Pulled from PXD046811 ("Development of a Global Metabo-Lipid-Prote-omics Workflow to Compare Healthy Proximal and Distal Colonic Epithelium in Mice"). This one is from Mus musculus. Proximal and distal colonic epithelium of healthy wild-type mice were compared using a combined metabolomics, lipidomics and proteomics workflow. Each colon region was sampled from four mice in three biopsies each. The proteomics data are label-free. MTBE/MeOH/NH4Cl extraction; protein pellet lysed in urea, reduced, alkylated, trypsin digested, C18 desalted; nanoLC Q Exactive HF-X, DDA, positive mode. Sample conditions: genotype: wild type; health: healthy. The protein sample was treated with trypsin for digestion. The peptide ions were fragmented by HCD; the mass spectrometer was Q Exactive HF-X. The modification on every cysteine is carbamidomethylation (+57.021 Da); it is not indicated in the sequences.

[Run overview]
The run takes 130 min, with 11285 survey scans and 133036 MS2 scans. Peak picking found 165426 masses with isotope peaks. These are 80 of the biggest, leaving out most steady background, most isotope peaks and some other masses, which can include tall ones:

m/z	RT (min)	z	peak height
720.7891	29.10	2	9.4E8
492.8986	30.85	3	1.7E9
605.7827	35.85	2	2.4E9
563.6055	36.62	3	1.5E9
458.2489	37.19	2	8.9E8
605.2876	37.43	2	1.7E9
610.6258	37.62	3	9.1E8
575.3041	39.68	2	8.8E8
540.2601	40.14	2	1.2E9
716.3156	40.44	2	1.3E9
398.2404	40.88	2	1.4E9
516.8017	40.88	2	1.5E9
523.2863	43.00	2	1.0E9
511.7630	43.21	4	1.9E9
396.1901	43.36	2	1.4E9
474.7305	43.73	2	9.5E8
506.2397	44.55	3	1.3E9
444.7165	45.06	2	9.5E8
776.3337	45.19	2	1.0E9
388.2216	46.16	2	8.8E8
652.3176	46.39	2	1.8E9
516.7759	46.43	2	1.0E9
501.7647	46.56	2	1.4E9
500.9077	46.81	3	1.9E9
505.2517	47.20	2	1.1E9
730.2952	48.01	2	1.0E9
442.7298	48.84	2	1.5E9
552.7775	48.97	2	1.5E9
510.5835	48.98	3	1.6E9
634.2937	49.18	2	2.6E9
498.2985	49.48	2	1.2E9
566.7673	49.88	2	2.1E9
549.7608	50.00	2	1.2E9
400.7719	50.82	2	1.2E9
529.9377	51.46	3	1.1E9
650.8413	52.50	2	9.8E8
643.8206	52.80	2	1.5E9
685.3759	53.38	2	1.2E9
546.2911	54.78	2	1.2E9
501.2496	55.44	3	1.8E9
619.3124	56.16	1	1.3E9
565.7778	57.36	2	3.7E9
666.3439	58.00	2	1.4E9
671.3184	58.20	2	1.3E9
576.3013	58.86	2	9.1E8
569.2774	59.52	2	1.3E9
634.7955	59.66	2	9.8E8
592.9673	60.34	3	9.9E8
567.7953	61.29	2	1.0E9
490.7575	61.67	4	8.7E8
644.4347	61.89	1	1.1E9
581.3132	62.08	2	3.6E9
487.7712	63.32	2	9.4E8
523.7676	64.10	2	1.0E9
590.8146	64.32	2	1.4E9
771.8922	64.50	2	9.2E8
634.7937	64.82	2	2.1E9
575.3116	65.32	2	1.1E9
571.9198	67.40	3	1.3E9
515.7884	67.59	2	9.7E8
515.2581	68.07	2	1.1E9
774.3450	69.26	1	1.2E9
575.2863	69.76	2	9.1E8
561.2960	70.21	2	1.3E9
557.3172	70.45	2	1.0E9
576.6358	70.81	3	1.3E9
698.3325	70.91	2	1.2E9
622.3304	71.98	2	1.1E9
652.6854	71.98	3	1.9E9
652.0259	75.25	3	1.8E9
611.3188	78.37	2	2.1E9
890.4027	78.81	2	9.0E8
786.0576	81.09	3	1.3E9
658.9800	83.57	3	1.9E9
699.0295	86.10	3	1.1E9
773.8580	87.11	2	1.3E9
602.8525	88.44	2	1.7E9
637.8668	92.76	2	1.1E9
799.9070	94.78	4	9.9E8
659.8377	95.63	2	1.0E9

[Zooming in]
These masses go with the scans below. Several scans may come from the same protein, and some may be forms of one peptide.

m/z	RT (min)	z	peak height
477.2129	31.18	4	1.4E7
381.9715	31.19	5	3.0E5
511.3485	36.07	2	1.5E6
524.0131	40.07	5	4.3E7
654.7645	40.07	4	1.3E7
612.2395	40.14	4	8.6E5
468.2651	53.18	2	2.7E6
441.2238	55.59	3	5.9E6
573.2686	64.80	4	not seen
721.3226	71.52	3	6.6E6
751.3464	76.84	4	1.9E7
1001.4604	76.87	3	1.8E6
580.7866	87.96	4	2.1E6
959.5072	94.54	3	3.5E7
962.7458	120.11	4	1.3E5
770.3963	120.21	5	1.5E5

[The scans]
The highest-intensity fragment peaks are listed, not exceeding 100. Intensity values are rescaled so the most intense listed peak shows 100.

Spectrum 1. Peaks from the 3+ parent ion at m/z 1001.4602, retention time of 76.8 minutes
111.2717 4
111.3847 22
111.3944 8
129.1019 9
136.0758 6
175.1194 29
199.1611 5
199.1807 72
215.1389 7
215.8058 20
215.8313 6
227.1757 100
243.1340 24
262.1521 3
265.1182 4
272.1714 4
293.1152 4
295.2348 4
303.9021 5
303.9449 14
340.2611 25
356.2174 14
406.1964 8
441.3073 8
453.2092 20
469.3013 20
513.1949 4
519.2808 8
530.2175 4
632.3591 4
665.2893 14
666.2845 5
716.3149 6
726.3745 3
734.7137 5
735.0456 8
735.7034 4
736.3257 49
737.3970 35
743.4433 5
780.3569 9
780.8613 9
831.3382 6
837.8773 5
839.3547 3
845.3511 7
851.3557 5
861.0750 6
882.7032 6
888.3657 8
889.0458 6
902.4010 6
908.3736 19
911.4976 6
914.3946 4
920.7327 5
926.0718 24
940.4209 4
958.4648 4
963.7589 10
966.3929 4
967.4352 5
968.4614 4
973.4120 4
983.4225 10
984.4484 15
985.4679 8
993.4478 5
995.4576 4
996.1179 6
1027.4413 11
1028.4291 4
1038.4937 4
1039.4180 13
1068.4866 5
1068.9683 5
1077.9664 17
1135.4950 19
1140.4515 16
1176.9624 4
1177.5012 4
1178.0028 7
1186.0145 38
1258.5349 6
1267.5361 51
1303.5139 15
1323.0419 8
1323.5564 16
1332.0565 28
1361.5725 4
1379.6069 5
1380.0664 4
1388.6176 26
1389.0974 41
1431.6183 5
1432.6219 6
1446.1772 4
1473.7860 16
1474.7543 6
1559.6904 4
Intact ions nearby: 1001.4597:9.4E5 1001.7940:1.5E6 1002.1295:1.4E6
Interpretation: LLLEYTDTSYEDKKYTMGDAPDYDR
Confidence: very high, 99%
Other candidates: none close
Annotated peaks:
227.18: b2
199.18: a2
1267.54: y21++
736.33: y6
1186.01: y20++
175.12: y1
1332.06: y22++
1388.62: y23++
340.26: b3
926.07: y23+++
243.13: int LE
469.30: b4
453.21: y3
908.37: y8
1135.50: y19++
1077.97: y18++
1323.56: y22-NH3++
1140.45: y10
1303.51: y11
356.22: int LLE
665.29: y5
1039.42: y9
1027.44: y17++
963.76: y24+++
780.86: y13++ 13C
780.36: y13++
406.20: int LEY
519.28: int LLEY
1323.04: y22-H2O++
441.31: a4
215.14: int LE-CO
1178.00: y20-NH3++ 13C
902.40: y15++
1258.53: y21-H2O++
136.08: immonium Y
716.31: y12++
1432.62: y12 13C
851.36: y7
1068.97: y18-H2O++
837.88: y14++
1379.61: y23-H2O++
1431.62: y12
1380.07: y23-NH3++
1559.69: y13
265.12: int YT
1177.50: y20-NH3++
995.46: p-H2O+++
293.12: int EY
632.36: b5

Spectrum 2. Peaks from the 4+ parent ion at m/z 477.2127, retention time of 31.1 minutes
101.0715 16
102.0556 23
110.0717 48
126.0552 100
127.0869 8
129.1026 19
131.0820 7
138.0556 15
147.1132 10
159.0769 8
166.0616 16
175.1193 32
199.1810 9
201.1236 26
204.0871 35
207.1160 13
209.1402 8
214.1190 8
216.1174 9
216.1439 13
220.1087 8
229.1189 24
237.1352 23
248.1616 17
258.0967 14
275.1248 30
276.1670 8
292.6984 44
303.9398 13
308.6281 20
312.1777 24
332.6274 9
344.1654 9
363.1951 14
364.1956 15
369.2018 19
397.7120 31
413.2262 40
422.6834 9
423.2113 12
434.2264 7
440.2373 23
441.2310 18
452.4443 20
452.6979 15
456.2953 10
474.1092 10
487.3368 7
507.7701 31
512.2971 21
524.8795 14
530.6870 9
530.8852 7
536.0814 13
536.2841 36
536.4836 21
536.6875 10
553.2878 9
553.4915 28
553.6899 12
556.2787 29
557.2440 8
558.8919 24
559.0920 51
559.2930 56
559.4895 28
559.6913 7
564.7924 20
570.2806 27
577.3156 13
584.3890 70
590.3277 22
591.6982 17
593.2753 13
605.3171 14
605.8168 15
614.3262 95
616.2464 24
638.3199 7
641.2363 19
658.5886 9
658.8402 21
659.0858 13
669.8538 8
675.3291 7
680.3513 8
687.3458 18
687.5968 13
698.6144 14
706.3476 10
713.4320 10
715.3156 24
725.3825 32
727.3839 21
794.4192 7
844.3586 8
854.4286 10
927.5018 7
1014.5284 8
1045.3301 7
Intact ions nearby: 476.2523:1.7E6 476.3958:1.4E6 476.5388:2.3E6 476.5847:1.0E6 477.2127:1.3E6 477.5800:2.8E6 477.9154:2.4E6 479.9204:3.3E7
Interpretation: VHCCPHGASCDLVHTR
Confidence: high, 90%
Other candidates: none close
Annotated peaks:
110.07: immonium H
413.23: y3
175.12: y1
237.14: b2
512.30: y4
452.44: y15++++
641.24: b11++
452.70: y15++++ 13C
207.12: y3++
276.17: y2
209.14: a2
557.24: y14+++
675.33: y12++
Looks chimeric with: HHPEDVEPALRK, 3+, precursor 476.58. Ions: y1 147.11, b2 275.12, y4 487.34, y5 584.39, b5 616.25, y6 713.43, b6 715.32, b7 844.36

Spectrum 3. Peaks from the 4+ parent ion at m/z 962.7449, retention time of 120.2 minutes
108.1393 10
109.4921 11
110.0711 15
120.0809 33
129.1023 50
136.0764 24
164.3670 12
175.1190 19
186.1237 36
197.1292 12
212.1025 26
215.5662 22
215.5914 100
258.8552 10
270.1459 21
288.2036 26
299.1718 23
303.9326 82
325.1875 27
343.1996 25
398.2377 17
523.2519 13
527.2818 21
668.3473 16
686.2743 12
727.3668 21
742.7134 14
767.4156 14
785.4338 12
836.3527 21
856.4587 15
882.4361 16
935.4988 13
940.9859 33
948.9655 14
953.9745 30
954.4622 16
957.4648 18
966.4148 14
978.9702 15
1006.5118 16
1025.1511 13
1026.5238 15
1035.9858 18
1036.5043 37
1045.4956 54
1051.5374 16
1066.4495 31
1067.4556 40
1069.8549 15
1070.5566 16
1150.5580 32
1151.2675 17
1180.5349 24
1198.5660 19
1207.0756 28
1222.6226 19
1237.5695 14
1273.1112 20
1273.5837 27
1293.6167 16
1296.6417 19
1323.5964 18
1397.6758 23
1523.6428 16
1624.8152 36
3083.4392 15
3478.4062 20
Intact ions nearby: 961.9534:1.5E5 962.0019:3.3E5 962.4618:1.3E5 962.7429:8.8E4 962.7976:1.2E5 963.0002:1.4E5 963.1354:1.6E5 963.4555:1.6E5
Interpretation: LYSEFLGKQPWFAGNKVTYVDFLVYDVLDQHR
Confidence: low, 60%
Other candidates: none close
Annotated peaks:
1045.50: y8
1624.82: b14
120.08: immonium F
136.08: immonium Y
175.12: y1
1222.62: b21++
668.35: y5
882.44: y7
110.07: immonium H
767.42: y6
523.25: y8++

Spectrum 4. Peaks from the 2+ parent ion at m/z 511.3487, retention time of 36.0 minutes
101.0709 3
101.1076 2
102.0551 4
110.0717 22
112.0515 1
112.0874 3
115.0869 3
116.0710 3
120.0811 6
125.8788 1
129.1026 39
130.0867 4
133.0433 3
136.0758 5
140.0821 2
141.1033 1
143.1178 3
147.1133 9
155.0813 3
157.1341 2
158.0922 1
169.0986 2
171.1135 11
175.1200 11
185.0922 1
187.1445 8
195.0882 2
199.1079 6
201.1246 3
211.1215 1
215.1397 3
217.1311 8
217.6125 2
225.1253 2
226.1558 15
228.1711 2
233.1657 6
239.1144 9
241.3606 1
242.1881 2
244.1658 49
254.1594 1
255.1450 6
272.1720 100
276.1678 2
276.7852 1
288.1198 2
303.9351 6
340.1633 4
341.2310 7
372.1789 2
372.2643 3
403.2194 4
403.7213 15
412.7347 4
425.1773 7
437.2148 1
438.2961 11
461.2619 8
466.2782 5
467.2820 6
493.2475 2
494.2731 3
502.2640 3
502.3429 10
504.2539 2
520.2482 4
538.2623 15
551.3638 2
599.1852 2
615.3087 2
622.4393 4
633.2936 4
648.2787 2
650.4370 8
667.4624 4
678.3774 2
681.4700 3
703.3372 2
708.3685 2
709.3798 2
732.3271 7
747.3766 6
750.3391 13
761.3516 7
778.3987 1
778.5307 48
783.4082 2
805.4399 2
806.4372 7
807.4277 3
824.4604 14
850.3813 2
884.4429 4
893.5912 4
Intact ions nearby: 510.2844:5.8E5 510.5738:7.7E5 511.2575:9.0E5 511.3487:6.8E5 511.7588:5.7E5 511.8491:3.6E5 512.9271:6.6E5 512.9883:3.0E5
Interpretation: unknown

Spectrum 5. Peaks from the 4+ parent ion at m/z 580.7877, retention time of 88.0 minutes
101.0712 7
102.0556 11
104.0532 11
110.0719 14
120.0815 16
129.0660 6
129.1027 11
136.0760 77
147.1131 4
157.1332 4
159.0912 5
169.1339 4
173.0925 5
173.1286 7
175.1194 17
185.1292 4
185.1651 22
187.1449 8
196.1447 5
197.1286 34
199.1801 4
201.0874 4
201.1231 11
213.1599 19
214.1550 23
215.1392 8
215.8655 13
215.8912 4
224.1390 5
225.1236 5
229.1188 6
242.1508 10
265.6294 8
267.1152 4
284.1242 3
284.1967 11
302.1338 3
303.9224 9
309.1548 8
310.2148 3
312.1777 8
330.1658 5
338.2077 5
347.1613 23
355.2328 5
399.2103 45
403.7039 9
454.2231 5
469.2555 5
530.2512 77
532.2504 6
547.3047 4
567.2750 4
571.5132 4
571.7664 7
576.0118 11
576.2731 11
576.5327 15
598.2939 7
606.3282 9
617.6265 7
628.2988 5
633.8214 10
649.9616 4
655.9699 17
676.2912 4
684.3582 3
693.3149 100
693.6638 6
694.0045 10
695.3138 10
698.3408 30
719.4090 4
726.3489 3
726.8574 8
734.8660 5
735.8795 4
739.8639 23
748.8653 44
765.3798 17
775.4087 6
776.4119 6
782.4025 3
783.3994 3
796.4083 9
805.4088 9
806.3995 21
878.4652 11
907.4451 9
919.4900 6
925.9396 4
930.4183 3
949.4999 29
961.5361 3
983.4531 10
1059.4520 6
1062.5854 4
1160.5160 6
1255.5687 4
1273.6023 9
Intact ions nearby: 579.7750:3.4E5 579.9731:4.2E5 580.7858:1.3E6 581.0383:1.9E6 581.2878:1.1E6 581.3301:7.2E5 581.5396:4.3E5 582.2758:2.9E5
Interpretation: QLLDDEERITAETLYMSHR
Confidence: very high, 99%
Other candidates: none close
Annotated peaks:
693.31: y5
530.25: y4
136.08: immonium Y
399.21: y3
748.87: b13-H2O++
197.13: int IT-H2O
698.34: b12-H2O++
214.16: a2
347.16: y5++
806.40: y6
655.97: y16+++
175.12: y1
576.53: p-NH3++++
110.07: immonium H
201.12: int LD-CO
104.05: immonium M
102.06: immonium E
633.82: b11-H2O++
983.45: y16++
242.15: b2
694.00: y17+++ 13C
805.41: b14-H2O++
403.70: y6++
907.45: y7
215.14: int IT
187.14: int IT-CO
265.63: y4++
312.18: y2
617.63: y15+++
101.07: a1
229.12: int LD
693.66: y17+++
338.21: b3-NH3
224.14: b2-H2O
355.23: b3
225.12: b2-NH3
454.22: y7++
173.09: int TA
201.09: int AE
925.94: y15++
567.28: b5-H2O
676.29: y5-NH3
284.12: int TAE-H2O
302.13: int TAE
Looks chimeric with: VLALAGFDVEK, 2+, precursor 581.33. Ions: y1 147.11, b2 213.16, b3 284.20, y7 765.38, y8 878.47, y9 949.50, y10 1062.59

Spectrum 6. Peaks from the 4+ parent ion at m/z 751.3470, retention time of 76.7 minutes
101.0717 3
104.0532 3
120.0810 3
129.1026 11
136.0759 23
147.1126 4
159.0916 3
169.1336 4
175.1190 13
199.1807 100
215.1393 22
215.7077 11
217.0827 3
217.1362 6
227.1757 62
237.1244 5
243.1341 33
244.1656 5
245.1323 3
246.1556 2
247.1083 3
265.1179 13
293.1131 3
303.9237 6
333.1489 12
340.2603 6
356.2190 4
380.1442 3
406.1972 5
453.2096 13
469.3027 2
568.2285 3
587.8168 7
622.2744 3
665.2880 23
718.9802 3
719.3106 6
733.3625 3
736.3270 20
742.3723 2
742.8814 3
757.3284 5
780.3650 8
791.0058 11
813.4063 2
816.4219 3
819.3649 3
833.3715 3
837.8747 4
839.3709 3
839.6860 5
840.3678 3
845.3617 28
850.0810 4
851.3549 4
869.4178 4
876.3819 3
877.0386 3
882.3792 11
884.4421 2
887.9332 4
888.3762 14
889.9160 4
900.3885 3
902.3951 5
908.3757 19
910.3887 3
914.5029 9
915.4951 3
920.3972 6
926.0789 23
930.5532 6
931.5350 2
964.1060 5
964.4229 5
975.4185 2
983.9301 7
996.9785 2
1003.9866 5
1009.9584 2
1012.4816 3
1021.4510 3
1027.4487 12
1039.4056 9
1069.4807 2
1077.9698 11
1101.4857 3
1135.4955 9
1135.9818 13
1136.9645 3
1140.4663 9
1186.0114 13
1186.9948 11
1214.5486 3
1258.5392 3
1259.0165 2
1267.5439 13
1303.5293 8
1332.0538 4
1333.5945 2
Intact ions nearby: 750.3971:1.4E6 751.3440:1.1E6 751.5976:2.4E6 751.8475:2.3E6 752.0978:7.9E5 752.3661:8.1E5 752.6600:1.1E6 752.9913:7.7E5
The same neutral mass as scan 1, in a different charge state and at about the same time. The peaks in common include that scan's y15++, y17++, y18++, y19++, y20++, y21++, y22++ and y23+++.
Interpretation: LLLEYTDTSYEDKKYTMGDAPDYDR
Confidence: very high, 99%
Other candidates: none close
Annotated peaks:
199.18: a2
227.18: b2
243.13: int LE
845.36: y21+++
665.29: y5
926.08: y23+++
136.08: immonium Y
215.14: int LE-CO
736.33: y6
908.38: y8
888.38: y22+++
1267.54: y21++
453.21: y3
265.12: int YT
1186.01: y20++
175.12: y1
1027.45: y17++
333.15: y5++
791.01: y20+++
1077.97: y18++
1140.47: y10
1039.41: y9
1135.50: y19++
780.37: y13++
1303.53: y11
983.93: y16++
719.31: y18+++ 13C
340.26: b3
237.12: int YT-CO
757.33: y19+++
406.20: int LEY
902.40: y15++
851.35: y7
837.87: y14++
1332.05: y22++
356.22: int LLE
293.11: int EY
217.08: int TD
718.98: y18+++
104.05: immonium M
1258.54: y21-H2O++
247.11: int YT-H2O
380.14: int YTD
469.30: b4
1259.02: y21-NH3++
975.42: y16-NH3++

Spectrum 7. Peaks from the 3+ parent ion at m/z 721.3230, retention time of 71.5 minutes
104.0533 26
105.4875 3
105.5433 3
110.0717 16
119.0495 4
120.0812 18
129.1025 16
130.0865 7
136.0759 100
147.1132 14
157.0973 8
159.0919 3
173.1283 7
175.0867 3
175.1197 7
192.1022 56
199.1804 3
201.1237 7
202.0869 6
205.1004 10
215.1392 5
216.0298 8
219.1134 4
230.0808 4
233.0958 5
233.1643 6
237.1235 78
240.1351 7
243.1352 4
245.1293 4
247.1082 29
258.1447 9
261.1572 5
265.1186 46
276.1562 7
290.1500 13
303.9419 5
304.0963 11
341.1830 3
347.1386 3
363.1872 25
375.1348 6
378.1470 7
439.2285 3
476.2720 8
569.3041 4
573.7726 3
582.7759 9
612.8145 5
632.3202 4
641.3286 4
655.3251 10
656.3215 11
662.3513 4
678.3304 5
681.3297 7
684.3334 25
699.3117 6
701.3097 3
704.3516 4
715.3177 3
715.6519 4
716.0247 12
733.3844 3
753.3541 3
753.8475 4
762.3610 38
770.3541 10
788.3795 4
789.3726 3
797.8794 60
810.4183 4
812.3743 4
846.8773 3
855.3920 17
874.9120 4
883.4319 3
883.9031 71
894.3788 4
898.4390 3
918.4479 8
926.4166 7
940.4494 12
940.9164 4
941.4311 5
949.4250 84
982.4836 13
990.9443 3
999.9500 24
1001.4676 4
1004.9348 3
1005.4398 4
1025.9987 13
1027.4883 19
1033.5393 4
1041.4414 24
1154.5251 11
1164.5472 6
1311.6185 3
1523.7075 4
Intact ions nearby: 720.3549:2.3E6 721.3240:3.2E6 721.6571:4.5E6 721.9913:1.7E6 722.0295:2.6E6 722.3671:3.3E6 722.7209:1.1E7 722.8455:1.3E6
Interpretation: YTMGDAPDYDRSQWLSEK
Confidence: very high, 99%
Other candidates: none close
Annotated peaks:
136.08: immonium Y
949.43: y16++
237.12: a2
883.90: y15++
797.88: y13++
265.12: b2
762.36: y12++
247.11: b2-H2O
104.05: immonium M
363.19: y3
999.95: y17++
855.39: y14++
129.10: y1-H2O
147.11: y1
656.32: y10++
304.10: int MGD
205.10: int TM-CO
258.14: y2-H2O
476.27: y4
276.16: y2
130.09: y1-NH3
378.15: b3-H2O
375.13: int MGDA
233.10: int TM
1033.54: y8
715.65: p-NH3+++
940.92: y16-NH3++
662.35: y5
1523.71: y12
753.85: y12-NH3++
789.37: y13-NH3++
159.09: immonium W
439.23: y7++
846.88: y14-NH3++
990.94: y17-H2O++
715.32: p-H2O+++
753.35: y12-H2O++
Looks chimeric with: ISGASEKDIVHSGLAYTMER, 3+, precursor 722.03. Ions: y1 175.12, b2 201.12, y5 699.31, y6 770.35, b8 788.38, y7 883.43, y9 1027.49, y10 1164.55

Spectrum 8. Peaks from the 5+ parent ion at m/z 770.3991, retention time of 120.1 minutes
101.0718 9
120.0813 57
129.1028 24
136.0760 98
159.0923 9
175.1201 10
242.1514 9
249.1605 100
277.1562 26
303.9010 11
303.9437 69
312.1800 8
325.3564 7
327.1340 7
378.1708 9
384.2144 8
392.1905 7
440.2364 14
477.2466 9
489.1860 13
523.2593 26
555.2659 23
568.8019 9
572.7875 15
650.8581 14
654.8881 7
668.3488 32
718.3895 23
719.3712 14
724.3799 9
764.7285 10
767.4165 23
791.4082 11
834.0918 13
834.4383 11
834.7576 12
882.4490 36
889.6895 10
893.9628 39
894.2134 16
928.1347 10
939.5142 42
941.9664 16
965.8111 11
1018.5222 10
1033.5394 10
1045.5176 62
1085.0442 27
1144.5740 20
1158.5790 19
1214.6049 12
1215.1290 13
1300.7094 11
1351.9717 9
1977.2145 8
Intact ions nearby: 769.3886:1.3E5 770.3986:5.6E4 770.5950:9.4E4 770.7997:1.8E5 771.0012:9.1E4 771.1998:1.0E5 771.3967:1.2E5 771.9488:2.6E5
Interpretation: LYSEFLGKQPWFAGNKVTYVDFLVYDVLDQHR
Confidence: high, 90%
Other candidates: none close
Annotated peaks:
249.16: a2
136.08: immonium Y
1045.52: y8
120.08: immonium F
882.45: y7
668.35: y5
523.26: y8++
277.16: b2
767.42: y6
555.27: y4
1144.57: y9
941.97: y15++
572.79: y9++
440.24: y3
175.12: y1
928.13: y23+++
101.07: immonium Q
159.09: immonium W
378.17: int YVD
384.21: y6++
312.18: y2

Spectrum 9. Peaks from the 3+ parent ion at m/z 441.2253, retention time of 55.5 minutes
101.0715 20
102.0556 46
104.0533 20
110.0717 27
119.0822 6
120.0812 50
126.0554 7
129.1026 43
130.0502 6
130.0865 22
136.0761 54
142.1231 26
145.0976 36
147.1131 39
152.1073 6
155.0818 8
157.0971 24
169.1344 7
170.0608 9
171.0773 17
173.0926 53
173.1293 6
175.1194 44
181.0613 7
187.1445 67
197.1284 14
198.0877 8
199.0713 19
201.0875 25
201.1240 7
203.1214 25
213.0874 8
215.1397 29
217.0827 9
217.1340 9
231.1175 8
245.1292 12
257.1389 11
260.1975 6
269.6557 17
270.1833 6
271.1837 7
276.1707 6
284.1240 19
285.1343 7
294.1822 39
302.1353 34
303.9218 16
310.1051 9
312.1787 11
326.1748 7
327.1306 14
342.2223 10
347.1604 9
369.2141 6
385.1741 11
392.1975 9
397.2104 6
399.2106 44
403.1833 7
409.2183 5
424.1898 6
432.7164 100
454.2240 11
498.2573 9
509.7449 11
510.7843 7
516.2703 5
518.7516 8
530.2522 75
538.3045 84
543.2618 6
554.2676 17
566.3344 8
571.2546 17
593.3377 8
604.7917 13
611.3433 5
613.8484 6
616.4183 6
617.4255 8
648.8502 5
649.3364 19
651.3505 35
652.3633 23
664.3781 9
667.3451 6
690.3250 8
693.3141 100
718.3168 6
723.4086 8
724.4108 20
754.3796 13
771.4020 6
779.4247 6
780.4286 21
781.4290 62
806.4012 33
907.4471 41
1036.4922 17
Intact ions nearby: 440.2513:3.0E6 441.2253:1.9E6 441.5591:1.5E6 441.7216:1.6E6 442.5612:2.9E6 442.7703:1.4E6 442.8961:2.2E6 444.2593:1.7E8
Relative to scan 5, the neutral mass is about 998.47 Da lighter. Shared peaks include that scan's y2, y3, y4, y5, y5++, y6, y7 and y7++.
Interpretation: ITAETLYMSHR
Confidence: very high, 99%
Other candidates: none close
Annotated peaks:
693.31: y5
530.25: y4
187.14: a2
136.08: immonium Y
102.06: immonium E
399.21: y3
175.12: y1
907.45: y7
302.14: int TAE
806.40: y6
215.14: b2
110.07: immonium H
104.05: immonium M
284.12: int TAE-H2O
554.27: y9++
1036.49: y8
197.13: b2-H2O
604.79: y10++
312.18: y2
454.22: y7++
509.74: y8-H2O++
347.16: y5++
498.26: b5-H2O
518.75: y8++
403.18: int TAET
397.21: b4-H2O
516.27: b5
611.34: b6-H2O

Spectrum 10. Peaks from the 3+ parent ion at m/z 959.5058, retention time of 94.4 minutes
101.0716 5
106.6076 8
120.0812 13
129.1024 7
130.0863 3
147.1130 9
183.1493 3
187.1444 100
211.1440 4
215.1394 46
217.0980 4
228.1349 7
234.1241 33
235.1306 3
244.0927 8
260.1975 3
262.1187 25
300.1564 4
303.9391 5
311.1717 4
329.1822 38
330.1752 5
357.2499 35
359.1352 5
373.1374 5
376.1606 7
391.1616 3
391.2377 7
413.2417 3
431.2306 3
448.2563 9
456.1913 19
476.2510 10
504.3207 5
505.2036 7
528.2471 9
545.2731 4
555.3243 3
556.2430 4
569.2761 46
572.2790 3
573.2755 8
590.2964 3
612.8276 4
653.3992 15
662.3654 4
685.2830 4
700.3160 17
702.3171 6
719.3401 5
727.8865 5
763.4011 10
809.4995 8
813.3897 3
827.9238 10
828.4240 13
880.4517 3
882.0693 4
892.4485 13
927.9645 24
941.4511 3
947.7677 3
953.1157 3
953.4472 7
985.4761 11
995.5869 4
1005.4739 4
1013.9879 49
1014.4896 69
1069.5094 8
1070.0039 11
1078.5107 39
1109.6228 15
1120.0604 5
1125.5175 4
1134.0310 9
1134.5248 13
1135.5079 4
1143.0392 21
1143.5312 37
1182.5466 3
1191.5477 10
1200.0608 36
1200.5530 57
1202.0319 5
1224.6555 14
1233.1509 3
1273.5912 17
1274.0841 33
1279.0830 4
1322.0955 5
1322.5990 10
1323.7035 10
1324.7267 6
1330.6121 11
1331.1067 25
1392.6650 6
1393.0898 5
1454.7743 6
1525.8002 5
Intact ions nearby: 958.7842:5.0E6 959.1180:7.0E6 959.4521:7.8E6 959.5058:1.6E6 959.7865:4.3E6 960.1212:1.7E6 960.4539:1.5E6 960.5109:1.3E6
Interpretation: no peptide assigned

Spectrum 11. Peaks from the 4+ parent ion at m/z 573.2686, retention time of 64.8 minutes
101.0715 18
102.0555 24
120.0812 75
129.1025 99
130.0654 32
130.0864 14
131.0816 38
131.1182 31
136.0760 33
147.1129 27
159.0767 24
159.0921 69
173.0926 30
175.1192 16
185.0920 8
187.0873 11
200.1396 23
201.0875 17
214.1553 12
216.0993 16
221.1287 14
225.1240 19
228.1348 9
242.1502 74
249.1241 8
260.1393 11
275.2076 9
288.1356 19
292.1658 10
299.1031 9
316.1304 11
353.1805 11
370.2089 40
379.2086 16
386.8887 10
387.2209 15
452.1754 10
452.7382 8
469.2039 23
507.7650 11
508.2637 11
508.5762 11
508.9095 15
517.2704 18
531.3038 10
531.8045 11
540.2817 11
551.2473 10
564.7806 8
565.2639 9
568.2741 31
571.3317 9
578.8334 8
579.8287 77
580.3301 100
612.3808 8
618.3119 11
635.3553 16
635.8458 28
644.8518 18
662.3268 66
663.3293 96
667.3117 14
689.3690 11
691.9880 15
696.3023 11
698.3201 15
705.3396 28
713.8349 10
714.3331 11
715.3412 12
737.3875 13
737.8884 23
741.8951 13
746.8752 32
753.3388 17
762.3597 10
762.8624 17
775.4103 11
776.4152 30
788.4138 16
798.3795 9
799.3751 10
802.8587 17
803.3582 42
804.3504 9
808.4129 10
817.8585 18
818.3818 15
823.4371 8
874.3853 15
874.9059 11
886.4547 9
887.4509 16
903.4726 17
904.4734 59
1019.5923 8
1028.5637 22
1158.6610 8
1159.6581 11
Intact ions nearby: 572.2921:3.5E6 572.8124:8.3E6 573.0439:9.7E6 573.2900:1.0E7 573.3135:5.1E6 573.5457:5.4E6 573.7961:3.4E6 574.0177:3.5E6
Interpretation: KYTMGDAPDYDRSQWLSEK
Confidence: high, 90%
Other candidates: none close
Annotated peaks:
129.10: y1-H2O
159.09: immonium W
136.08: immonium Y
173.09: y3-H2O++
147.11: y1
102.06: immonium E
101.07: immonium Q
517.27: y8++
762.86: y12++ 13C
508.91: y12+++ 13C
130.09: y1-NH3
874.91: y15-H2O++
714.33: y11++ 13C
696.30: b6
508.58: y12+++
713.83: y11++
292.17: b2
762.36: y12++
Looks chimeric with: LQQLPADFGR, 2+, precursor 572.81. Ions: y1 175.12, b2 242.15, b3 370.21, y3 379.21, y6 662.33, y7 775.41, y8 903.47

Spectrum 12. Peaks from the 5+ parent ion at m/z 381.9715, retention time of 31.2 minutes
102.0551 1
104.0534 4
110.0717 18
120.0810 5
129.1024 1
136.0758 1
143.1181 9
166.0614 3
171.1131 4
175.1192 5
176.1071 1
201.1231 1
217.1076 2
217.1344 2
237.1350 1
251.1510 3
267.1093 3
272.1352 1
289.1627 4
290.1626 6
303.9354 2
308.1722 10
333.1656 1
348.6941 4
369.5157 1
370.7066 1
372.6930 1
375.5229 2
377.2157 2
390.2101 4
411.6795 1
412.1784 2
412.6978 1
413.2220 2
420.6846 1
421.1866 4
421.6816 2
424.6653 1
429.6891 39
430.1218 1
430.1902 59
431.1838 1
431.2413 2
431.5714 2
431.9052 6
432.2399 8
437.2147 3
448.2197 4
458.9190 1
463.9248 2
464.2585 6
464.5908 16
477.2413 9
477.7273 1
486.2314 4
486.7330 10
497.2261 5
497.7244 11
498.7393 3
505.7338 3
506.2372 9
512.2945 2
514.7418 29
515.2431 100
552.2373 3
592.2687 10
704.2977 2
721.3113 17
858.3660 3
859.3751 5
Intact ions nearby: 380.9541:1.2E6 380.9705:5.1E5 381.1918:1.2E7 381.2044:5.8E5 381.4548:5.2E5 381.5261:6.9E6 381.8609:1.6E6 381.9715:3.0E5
Same neutral mass as scan 2, in a different charge state and at about the same time. Shared peaks include scan 2's b2, y1, y3 and y4.
Interpretation: VHCCPHGASCDLVHTR
Confidence: high, 90%
Other candidates: none close
Annotated peaks:
110.07: immonium H
175.12: y1
413.22: y3
512.29: y4
370.71: y6++
237.14: b2
424.67: b7++
Looks chimeric with: LGIHEDSTNR, 3+, precursor 381.19. Ions: b2 171.11, y2 289.16, y3 390.21, y4 477.24, y5 592.27, y6 721.31, y7 858.37

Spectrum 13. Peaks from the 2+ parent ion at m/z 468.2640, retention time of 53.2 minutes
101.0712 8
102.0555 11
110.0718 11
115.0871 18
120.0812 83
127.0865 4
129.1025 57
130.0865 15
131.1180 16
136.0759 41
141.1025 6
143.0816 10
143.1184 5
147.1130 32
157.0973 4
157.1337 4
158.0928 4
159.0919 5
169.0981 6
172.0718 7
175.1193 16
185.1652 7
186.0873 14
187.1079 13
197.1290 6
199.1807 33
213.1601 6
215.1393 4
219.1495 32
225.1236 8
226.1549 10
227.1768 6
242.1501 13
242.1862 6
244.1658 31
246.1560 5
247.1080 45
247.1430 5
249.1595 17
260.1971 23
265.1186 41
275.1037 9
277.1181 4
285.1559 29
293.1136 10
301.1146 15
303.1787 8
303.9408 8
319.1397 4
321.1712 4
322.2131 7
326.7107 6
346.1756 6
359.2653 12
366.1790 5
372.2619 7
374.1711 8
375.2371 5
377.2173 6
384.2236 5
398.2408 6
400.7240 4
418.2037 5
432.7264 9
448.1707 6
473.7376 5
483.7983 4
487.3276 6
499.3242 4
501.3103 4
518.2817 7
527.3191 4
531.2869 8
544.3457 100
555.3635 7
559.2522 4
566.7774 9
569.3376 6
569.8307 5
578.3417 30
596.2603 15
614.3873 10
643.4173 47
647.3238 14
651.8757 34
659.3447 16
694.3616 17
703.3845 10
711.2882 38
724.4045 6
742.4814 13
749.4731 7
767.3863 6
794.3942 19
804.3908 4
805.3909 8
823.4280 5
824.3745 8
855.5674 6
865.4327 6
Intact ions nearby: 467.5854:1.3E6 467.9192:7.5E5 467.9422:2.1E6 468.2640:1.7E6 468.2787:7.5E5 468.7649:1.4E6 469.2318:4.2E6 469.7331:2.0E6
Interpretation: EYVGQVLK
Confidence: very high, 99%
Other candidates: none close
Annotated peaks:
544.35: y5
129.10: y1-H2O
643.42: y6
136.08: immonium Y
265.12: a2
147.11: y1
244.17: y4++
285.16: int VGQ
260.20: y2
130.09: y1-NH3
359.27: y3
102.06: a1
293.11: b2
275.10: b2-H2O
374.17: b3-H2O
101.07: immonium Q
322.21: y6++
398.24: int GQVL
242.19: y2-H2O
487.33: y4
384.22: int VGQV
527.32: y5-NH3
559.25: b5-H2O

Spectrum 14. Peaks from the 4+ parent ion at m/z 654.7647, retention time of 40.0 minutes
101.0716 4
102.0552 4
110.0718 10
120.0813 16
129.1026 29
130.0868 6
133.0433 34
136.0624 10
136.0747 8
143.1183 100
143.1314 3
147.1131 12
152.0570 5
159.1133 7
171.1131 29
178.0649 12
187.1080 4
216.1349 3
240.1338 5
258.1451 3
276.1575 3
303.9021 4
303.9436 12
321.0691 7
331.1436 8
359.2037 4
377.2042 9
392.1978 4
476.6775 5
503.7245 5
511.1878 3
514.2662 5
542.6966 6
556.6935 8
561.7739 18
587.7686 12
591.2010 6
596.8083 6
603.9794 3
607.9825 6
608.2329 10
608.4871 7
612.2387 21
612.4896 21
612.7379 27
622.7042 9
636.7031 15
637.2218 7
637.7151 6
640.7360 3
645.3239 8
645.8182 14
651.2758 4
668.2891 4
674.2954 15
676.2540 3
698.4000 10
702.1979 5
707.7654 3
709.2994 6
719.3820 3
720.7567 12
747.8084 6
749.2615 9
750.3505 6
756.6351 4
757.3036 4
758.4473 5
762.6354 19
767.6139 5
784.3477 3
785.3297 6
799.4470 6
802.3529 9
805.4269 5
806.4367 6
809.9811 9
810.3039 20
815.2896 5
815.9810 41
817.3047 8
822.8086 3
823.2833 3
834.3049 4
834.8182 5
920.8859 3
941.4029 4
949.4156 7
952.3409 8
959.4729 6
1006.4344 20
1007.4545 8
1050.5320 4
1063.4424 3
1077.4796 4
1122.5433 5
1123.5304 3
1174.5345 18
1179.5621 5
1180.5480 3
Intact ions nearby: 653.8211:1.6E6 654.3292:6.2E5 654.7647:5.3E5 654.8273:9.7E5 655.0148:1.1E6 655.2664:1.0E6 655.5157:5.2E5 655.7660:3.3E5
Interpretation: AVCCEDHIHCCPAGFQCHTEK
Confidence: very high, 99%
Other candidates: none close
Annotated peaks:
143.12: a2
815.98: y19+++
133.04: immonium C(cam)
129.10: y1-H2O
171.11: b2
612.74: y19++++ 13C2
612.24: y19++++
612.49: y19++++ 13C
1006.43: y8
762.64: y18+++
1174.53: y10
120.08: immonium F
674.30: y5
147.11: y1
587.77: y10++
110.07: immonium H
802.35: y6
377.20: y3
331.14: b3
949.42: y7
321.07: int CC
785.33: y6-NH3
130.09: y1-NH3
709.30: y17+++
747.81: y12++
514.27: y4
503.72: y8++
1077.48: y9
101.07: immonium Q
941.40: y15++
834.30: b14++
102.06: immonium E
258.15: y2-H2O
276.16: y2
784.35: y6-H2O
1063.44: y17++

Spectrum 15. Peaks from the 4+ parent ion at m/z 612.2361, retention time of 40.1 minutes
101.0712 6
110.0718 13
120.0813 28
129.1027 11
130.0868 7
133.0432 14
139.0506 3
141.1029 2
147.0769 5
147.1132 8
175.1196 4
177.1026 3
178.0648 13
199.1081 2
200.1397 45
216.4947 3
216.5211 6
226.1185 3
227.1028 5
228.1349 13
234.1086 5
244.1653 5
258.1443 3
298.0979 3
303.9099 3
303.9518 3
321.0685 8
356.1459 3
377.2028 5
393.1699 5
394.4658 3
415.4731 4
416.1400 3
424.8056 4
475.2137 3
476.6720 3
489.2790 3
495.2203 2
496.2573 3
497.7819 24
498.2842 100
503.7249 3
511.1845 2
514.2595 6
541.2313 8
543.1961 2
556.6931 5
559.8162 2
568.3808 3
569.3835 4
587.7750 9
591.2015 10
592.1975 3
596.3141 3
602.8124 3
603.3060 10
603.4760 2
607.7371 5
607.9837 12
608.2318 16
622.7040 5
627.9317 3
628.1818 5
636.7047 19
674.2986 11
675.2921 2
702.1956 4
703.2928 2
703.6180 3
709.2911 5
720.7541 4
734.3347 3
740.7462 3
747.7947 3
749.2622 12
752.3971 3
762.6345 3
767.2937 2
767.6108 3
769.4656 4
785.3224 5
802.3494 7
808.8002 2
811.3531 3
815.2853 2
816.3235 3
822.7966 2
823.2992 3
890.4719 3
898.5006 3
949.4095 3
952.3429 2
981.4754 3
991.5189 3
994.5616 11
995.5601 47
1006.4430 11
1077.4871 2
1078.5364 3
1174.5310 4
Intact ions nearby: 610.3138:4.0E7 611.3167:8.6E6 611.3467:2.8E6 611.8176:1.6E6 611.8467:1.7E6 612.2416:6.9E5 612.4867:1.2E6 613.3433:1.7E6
Relative to scan 14, this peptide measures about 170.11 Da lighter. The peaks in common include that scan's y8, y8++, y9, y10, y10++, y12++, y17+++ and y18+++. Moved by the same mass, divided by the ion's charge: that scan's b14++ to 749.26 (b12++ here).
Interpretation: CCEDHIHCCPAGFQCHTEK
Confidence: very high, 99%
Other candidates: none close
Annotated peaks:
120.08: immonium F
636.70: b9++
608.23: p-NH3++++ 13C
133.04: a1
110.07: immonium H
749.26: b12++
607.98: p-NH3++++
1006.44: y8
129.10: y1-H2O
674.30: y5
587.78: y10++
147.11: y1
321.07: b2
802.35: y6
130.09: y1-NH3
514.26: y4
101.07: immonium Q
556.69: b8++
785.32: y6-NH3
393.17: y6-NH3++
377.20: y3
607.74: p-H2O++++
709.29: y17+++
720.75: b11++
702.20: b5
424.81: b9+++
1174.53: y10
476.67: b7++
816.32: y13++
762.63: y18+++
496.26: y4-H2O
949.41: y7
503.72: y8++
475.21: y7++
226.12: int PAG
823.30: b13++ 13C
627.93: y15+++
258.14: y2-H2O
747.79: y12++
952.34: b7
815.29: b6
495.22: y8-NH3++
1077.49: y9
822.80: b13++

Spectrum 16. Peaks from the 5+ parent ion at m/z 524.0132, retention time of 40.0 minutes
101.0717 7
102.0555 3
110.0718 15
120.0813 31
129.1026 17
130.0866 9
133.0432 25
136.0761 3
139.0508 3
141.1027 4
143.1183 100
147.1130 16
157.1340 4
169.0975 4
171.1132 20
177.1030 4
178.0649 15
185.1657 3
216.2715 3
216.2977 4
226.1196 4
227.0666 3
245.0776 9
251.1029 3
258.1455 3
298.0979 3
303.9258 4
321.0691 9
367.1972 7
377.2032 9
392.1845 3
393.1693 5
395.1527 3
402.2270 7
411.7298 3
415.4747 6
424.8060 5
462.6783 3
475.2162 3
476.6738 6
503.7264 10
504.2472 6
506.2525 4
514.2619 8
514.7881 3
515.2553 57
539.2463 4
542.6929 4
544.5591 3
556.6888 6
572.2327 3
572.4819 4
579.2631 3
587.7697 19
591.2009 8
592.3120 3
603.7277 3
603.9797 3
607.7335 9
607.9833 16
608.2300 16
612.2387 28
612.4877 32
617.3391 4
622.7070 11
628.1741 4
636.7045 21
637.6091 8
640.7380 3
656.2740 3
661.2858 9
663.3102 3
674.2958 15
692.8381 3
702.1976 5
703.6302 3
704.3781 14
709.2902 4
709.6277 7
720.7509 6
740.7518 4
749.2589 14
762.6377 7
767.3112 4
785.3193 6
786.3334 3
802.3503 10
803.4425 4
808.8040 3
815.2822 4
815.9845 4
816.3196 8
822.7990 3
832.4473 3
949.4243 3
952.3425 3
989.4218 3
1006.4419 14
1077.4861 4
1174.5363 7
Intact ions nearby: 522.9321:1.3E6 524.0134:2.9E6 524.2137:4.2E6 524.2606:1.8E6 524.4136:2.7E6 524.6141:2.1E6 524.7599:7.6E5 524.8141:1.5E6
Same neutral mass as scan 14, in a different charge state and at about the same time. The peaks in common include scan 14's y8, y8++, y9, y10, y10++, y17+++, y18+++ and y19+++.
Interpretation: AVCCEDHIHCCPAGFQCHTEK
Confidence: very high, 99%
Other candidates: none close
Annotated peaks:
143.12: a2
120.08: immonium F
133.04: immonium C(cam)
171.11: b2
587.77: y10++
129.10: y1-H2O
147.11: y1
674.30: y5
110.07: immonium H
1006.44: y8
503.73: y8++
802.35: y6
130.09: y1-NH3
377.20: y3
514.26: y4
816.32: y13++
762.64: y18+++
709.63: y17+++ 13C
101.07: immonium Q
1174.54: y10
785.32: y6-NH3
393.17: y6-NH3++
226.12: int PAG
709.29: y17+++
539.25: y9++
1077.49: y9
815.98: y19+++
544.56: y13+++
475.22: y7++
579.26: y10-NH3++
392.18: y10+++
989.42: y8-NH3
258.15: y2-H2O
102.06: immonium E
656.27: y5-H2O
949.42: y7

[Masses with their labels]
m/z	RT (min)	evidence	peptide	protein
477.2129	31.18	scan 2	VHCCPHGASCDLVHTR	Grn
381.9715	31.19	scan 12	VHCCPHGASCDLVHTR	Grn
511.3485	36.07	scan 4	unknown	-
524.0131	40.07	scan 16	AVCCEDHIHCCPAGFQCHTEK	Grn
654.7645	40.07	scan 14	AVCCEDHIHCCPAGFQCHTEK	Grn
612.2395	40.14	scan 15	CCEDHIHCCPAGFQCHTEK	Grn
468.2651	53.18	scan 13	EYVGQVLK	Irf3
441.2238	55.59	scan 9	ITAETLYMSHR	Esyt1
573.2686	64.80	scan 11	KYTMGDAPDYDRSQWLSEK	Gstm2
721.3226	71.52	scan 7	YTMGDAPDYDRSQWLSEK	Gstm2 (or a close relative)
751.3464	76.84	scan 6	LLLEYTDTSYEDKKYTMGDAPDYDR	Gstm2
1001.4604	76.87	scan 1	LLLEYTDTSYEDKKYTMGDAPDYDR	Gstm2
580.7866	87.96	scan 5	QLLDDEERITAETLYMSHR	Esyt1
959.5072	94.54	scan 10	unknown	-
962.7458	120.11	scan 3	LYSEFLGKQPWFAGNKVTYVDFLVYDVLDQHR (uncertain)	Gstm2, if the peptide is right
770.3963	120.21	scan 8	LYSEFLGKQPWFAGNKVTYVDFLVYDVLDQHR	Gstm2

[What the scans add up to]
- Scans 1, 6, 7, 8 and 11: 4 peptides of Glutathione S-transferase Mu 2 (Gstm2, P15626). These scans cover residues 19-50 and 137-168 of its 218 residues. 1 of the peptides could also come from a close relative. Scan 3 may belong here too.
- Scans 2, 12, 14, 15 and 16: 3 peptides of Progranulin (Grn, P28798). These scans cover residues 161-176 and 310-330 of its 589 residues.
- Scans 5 and 9: 2 peptides of Extended synaptotagmin-1 (Esyt1, Q3U7R1). These scans cover residues 97-115 of its 1092 residues.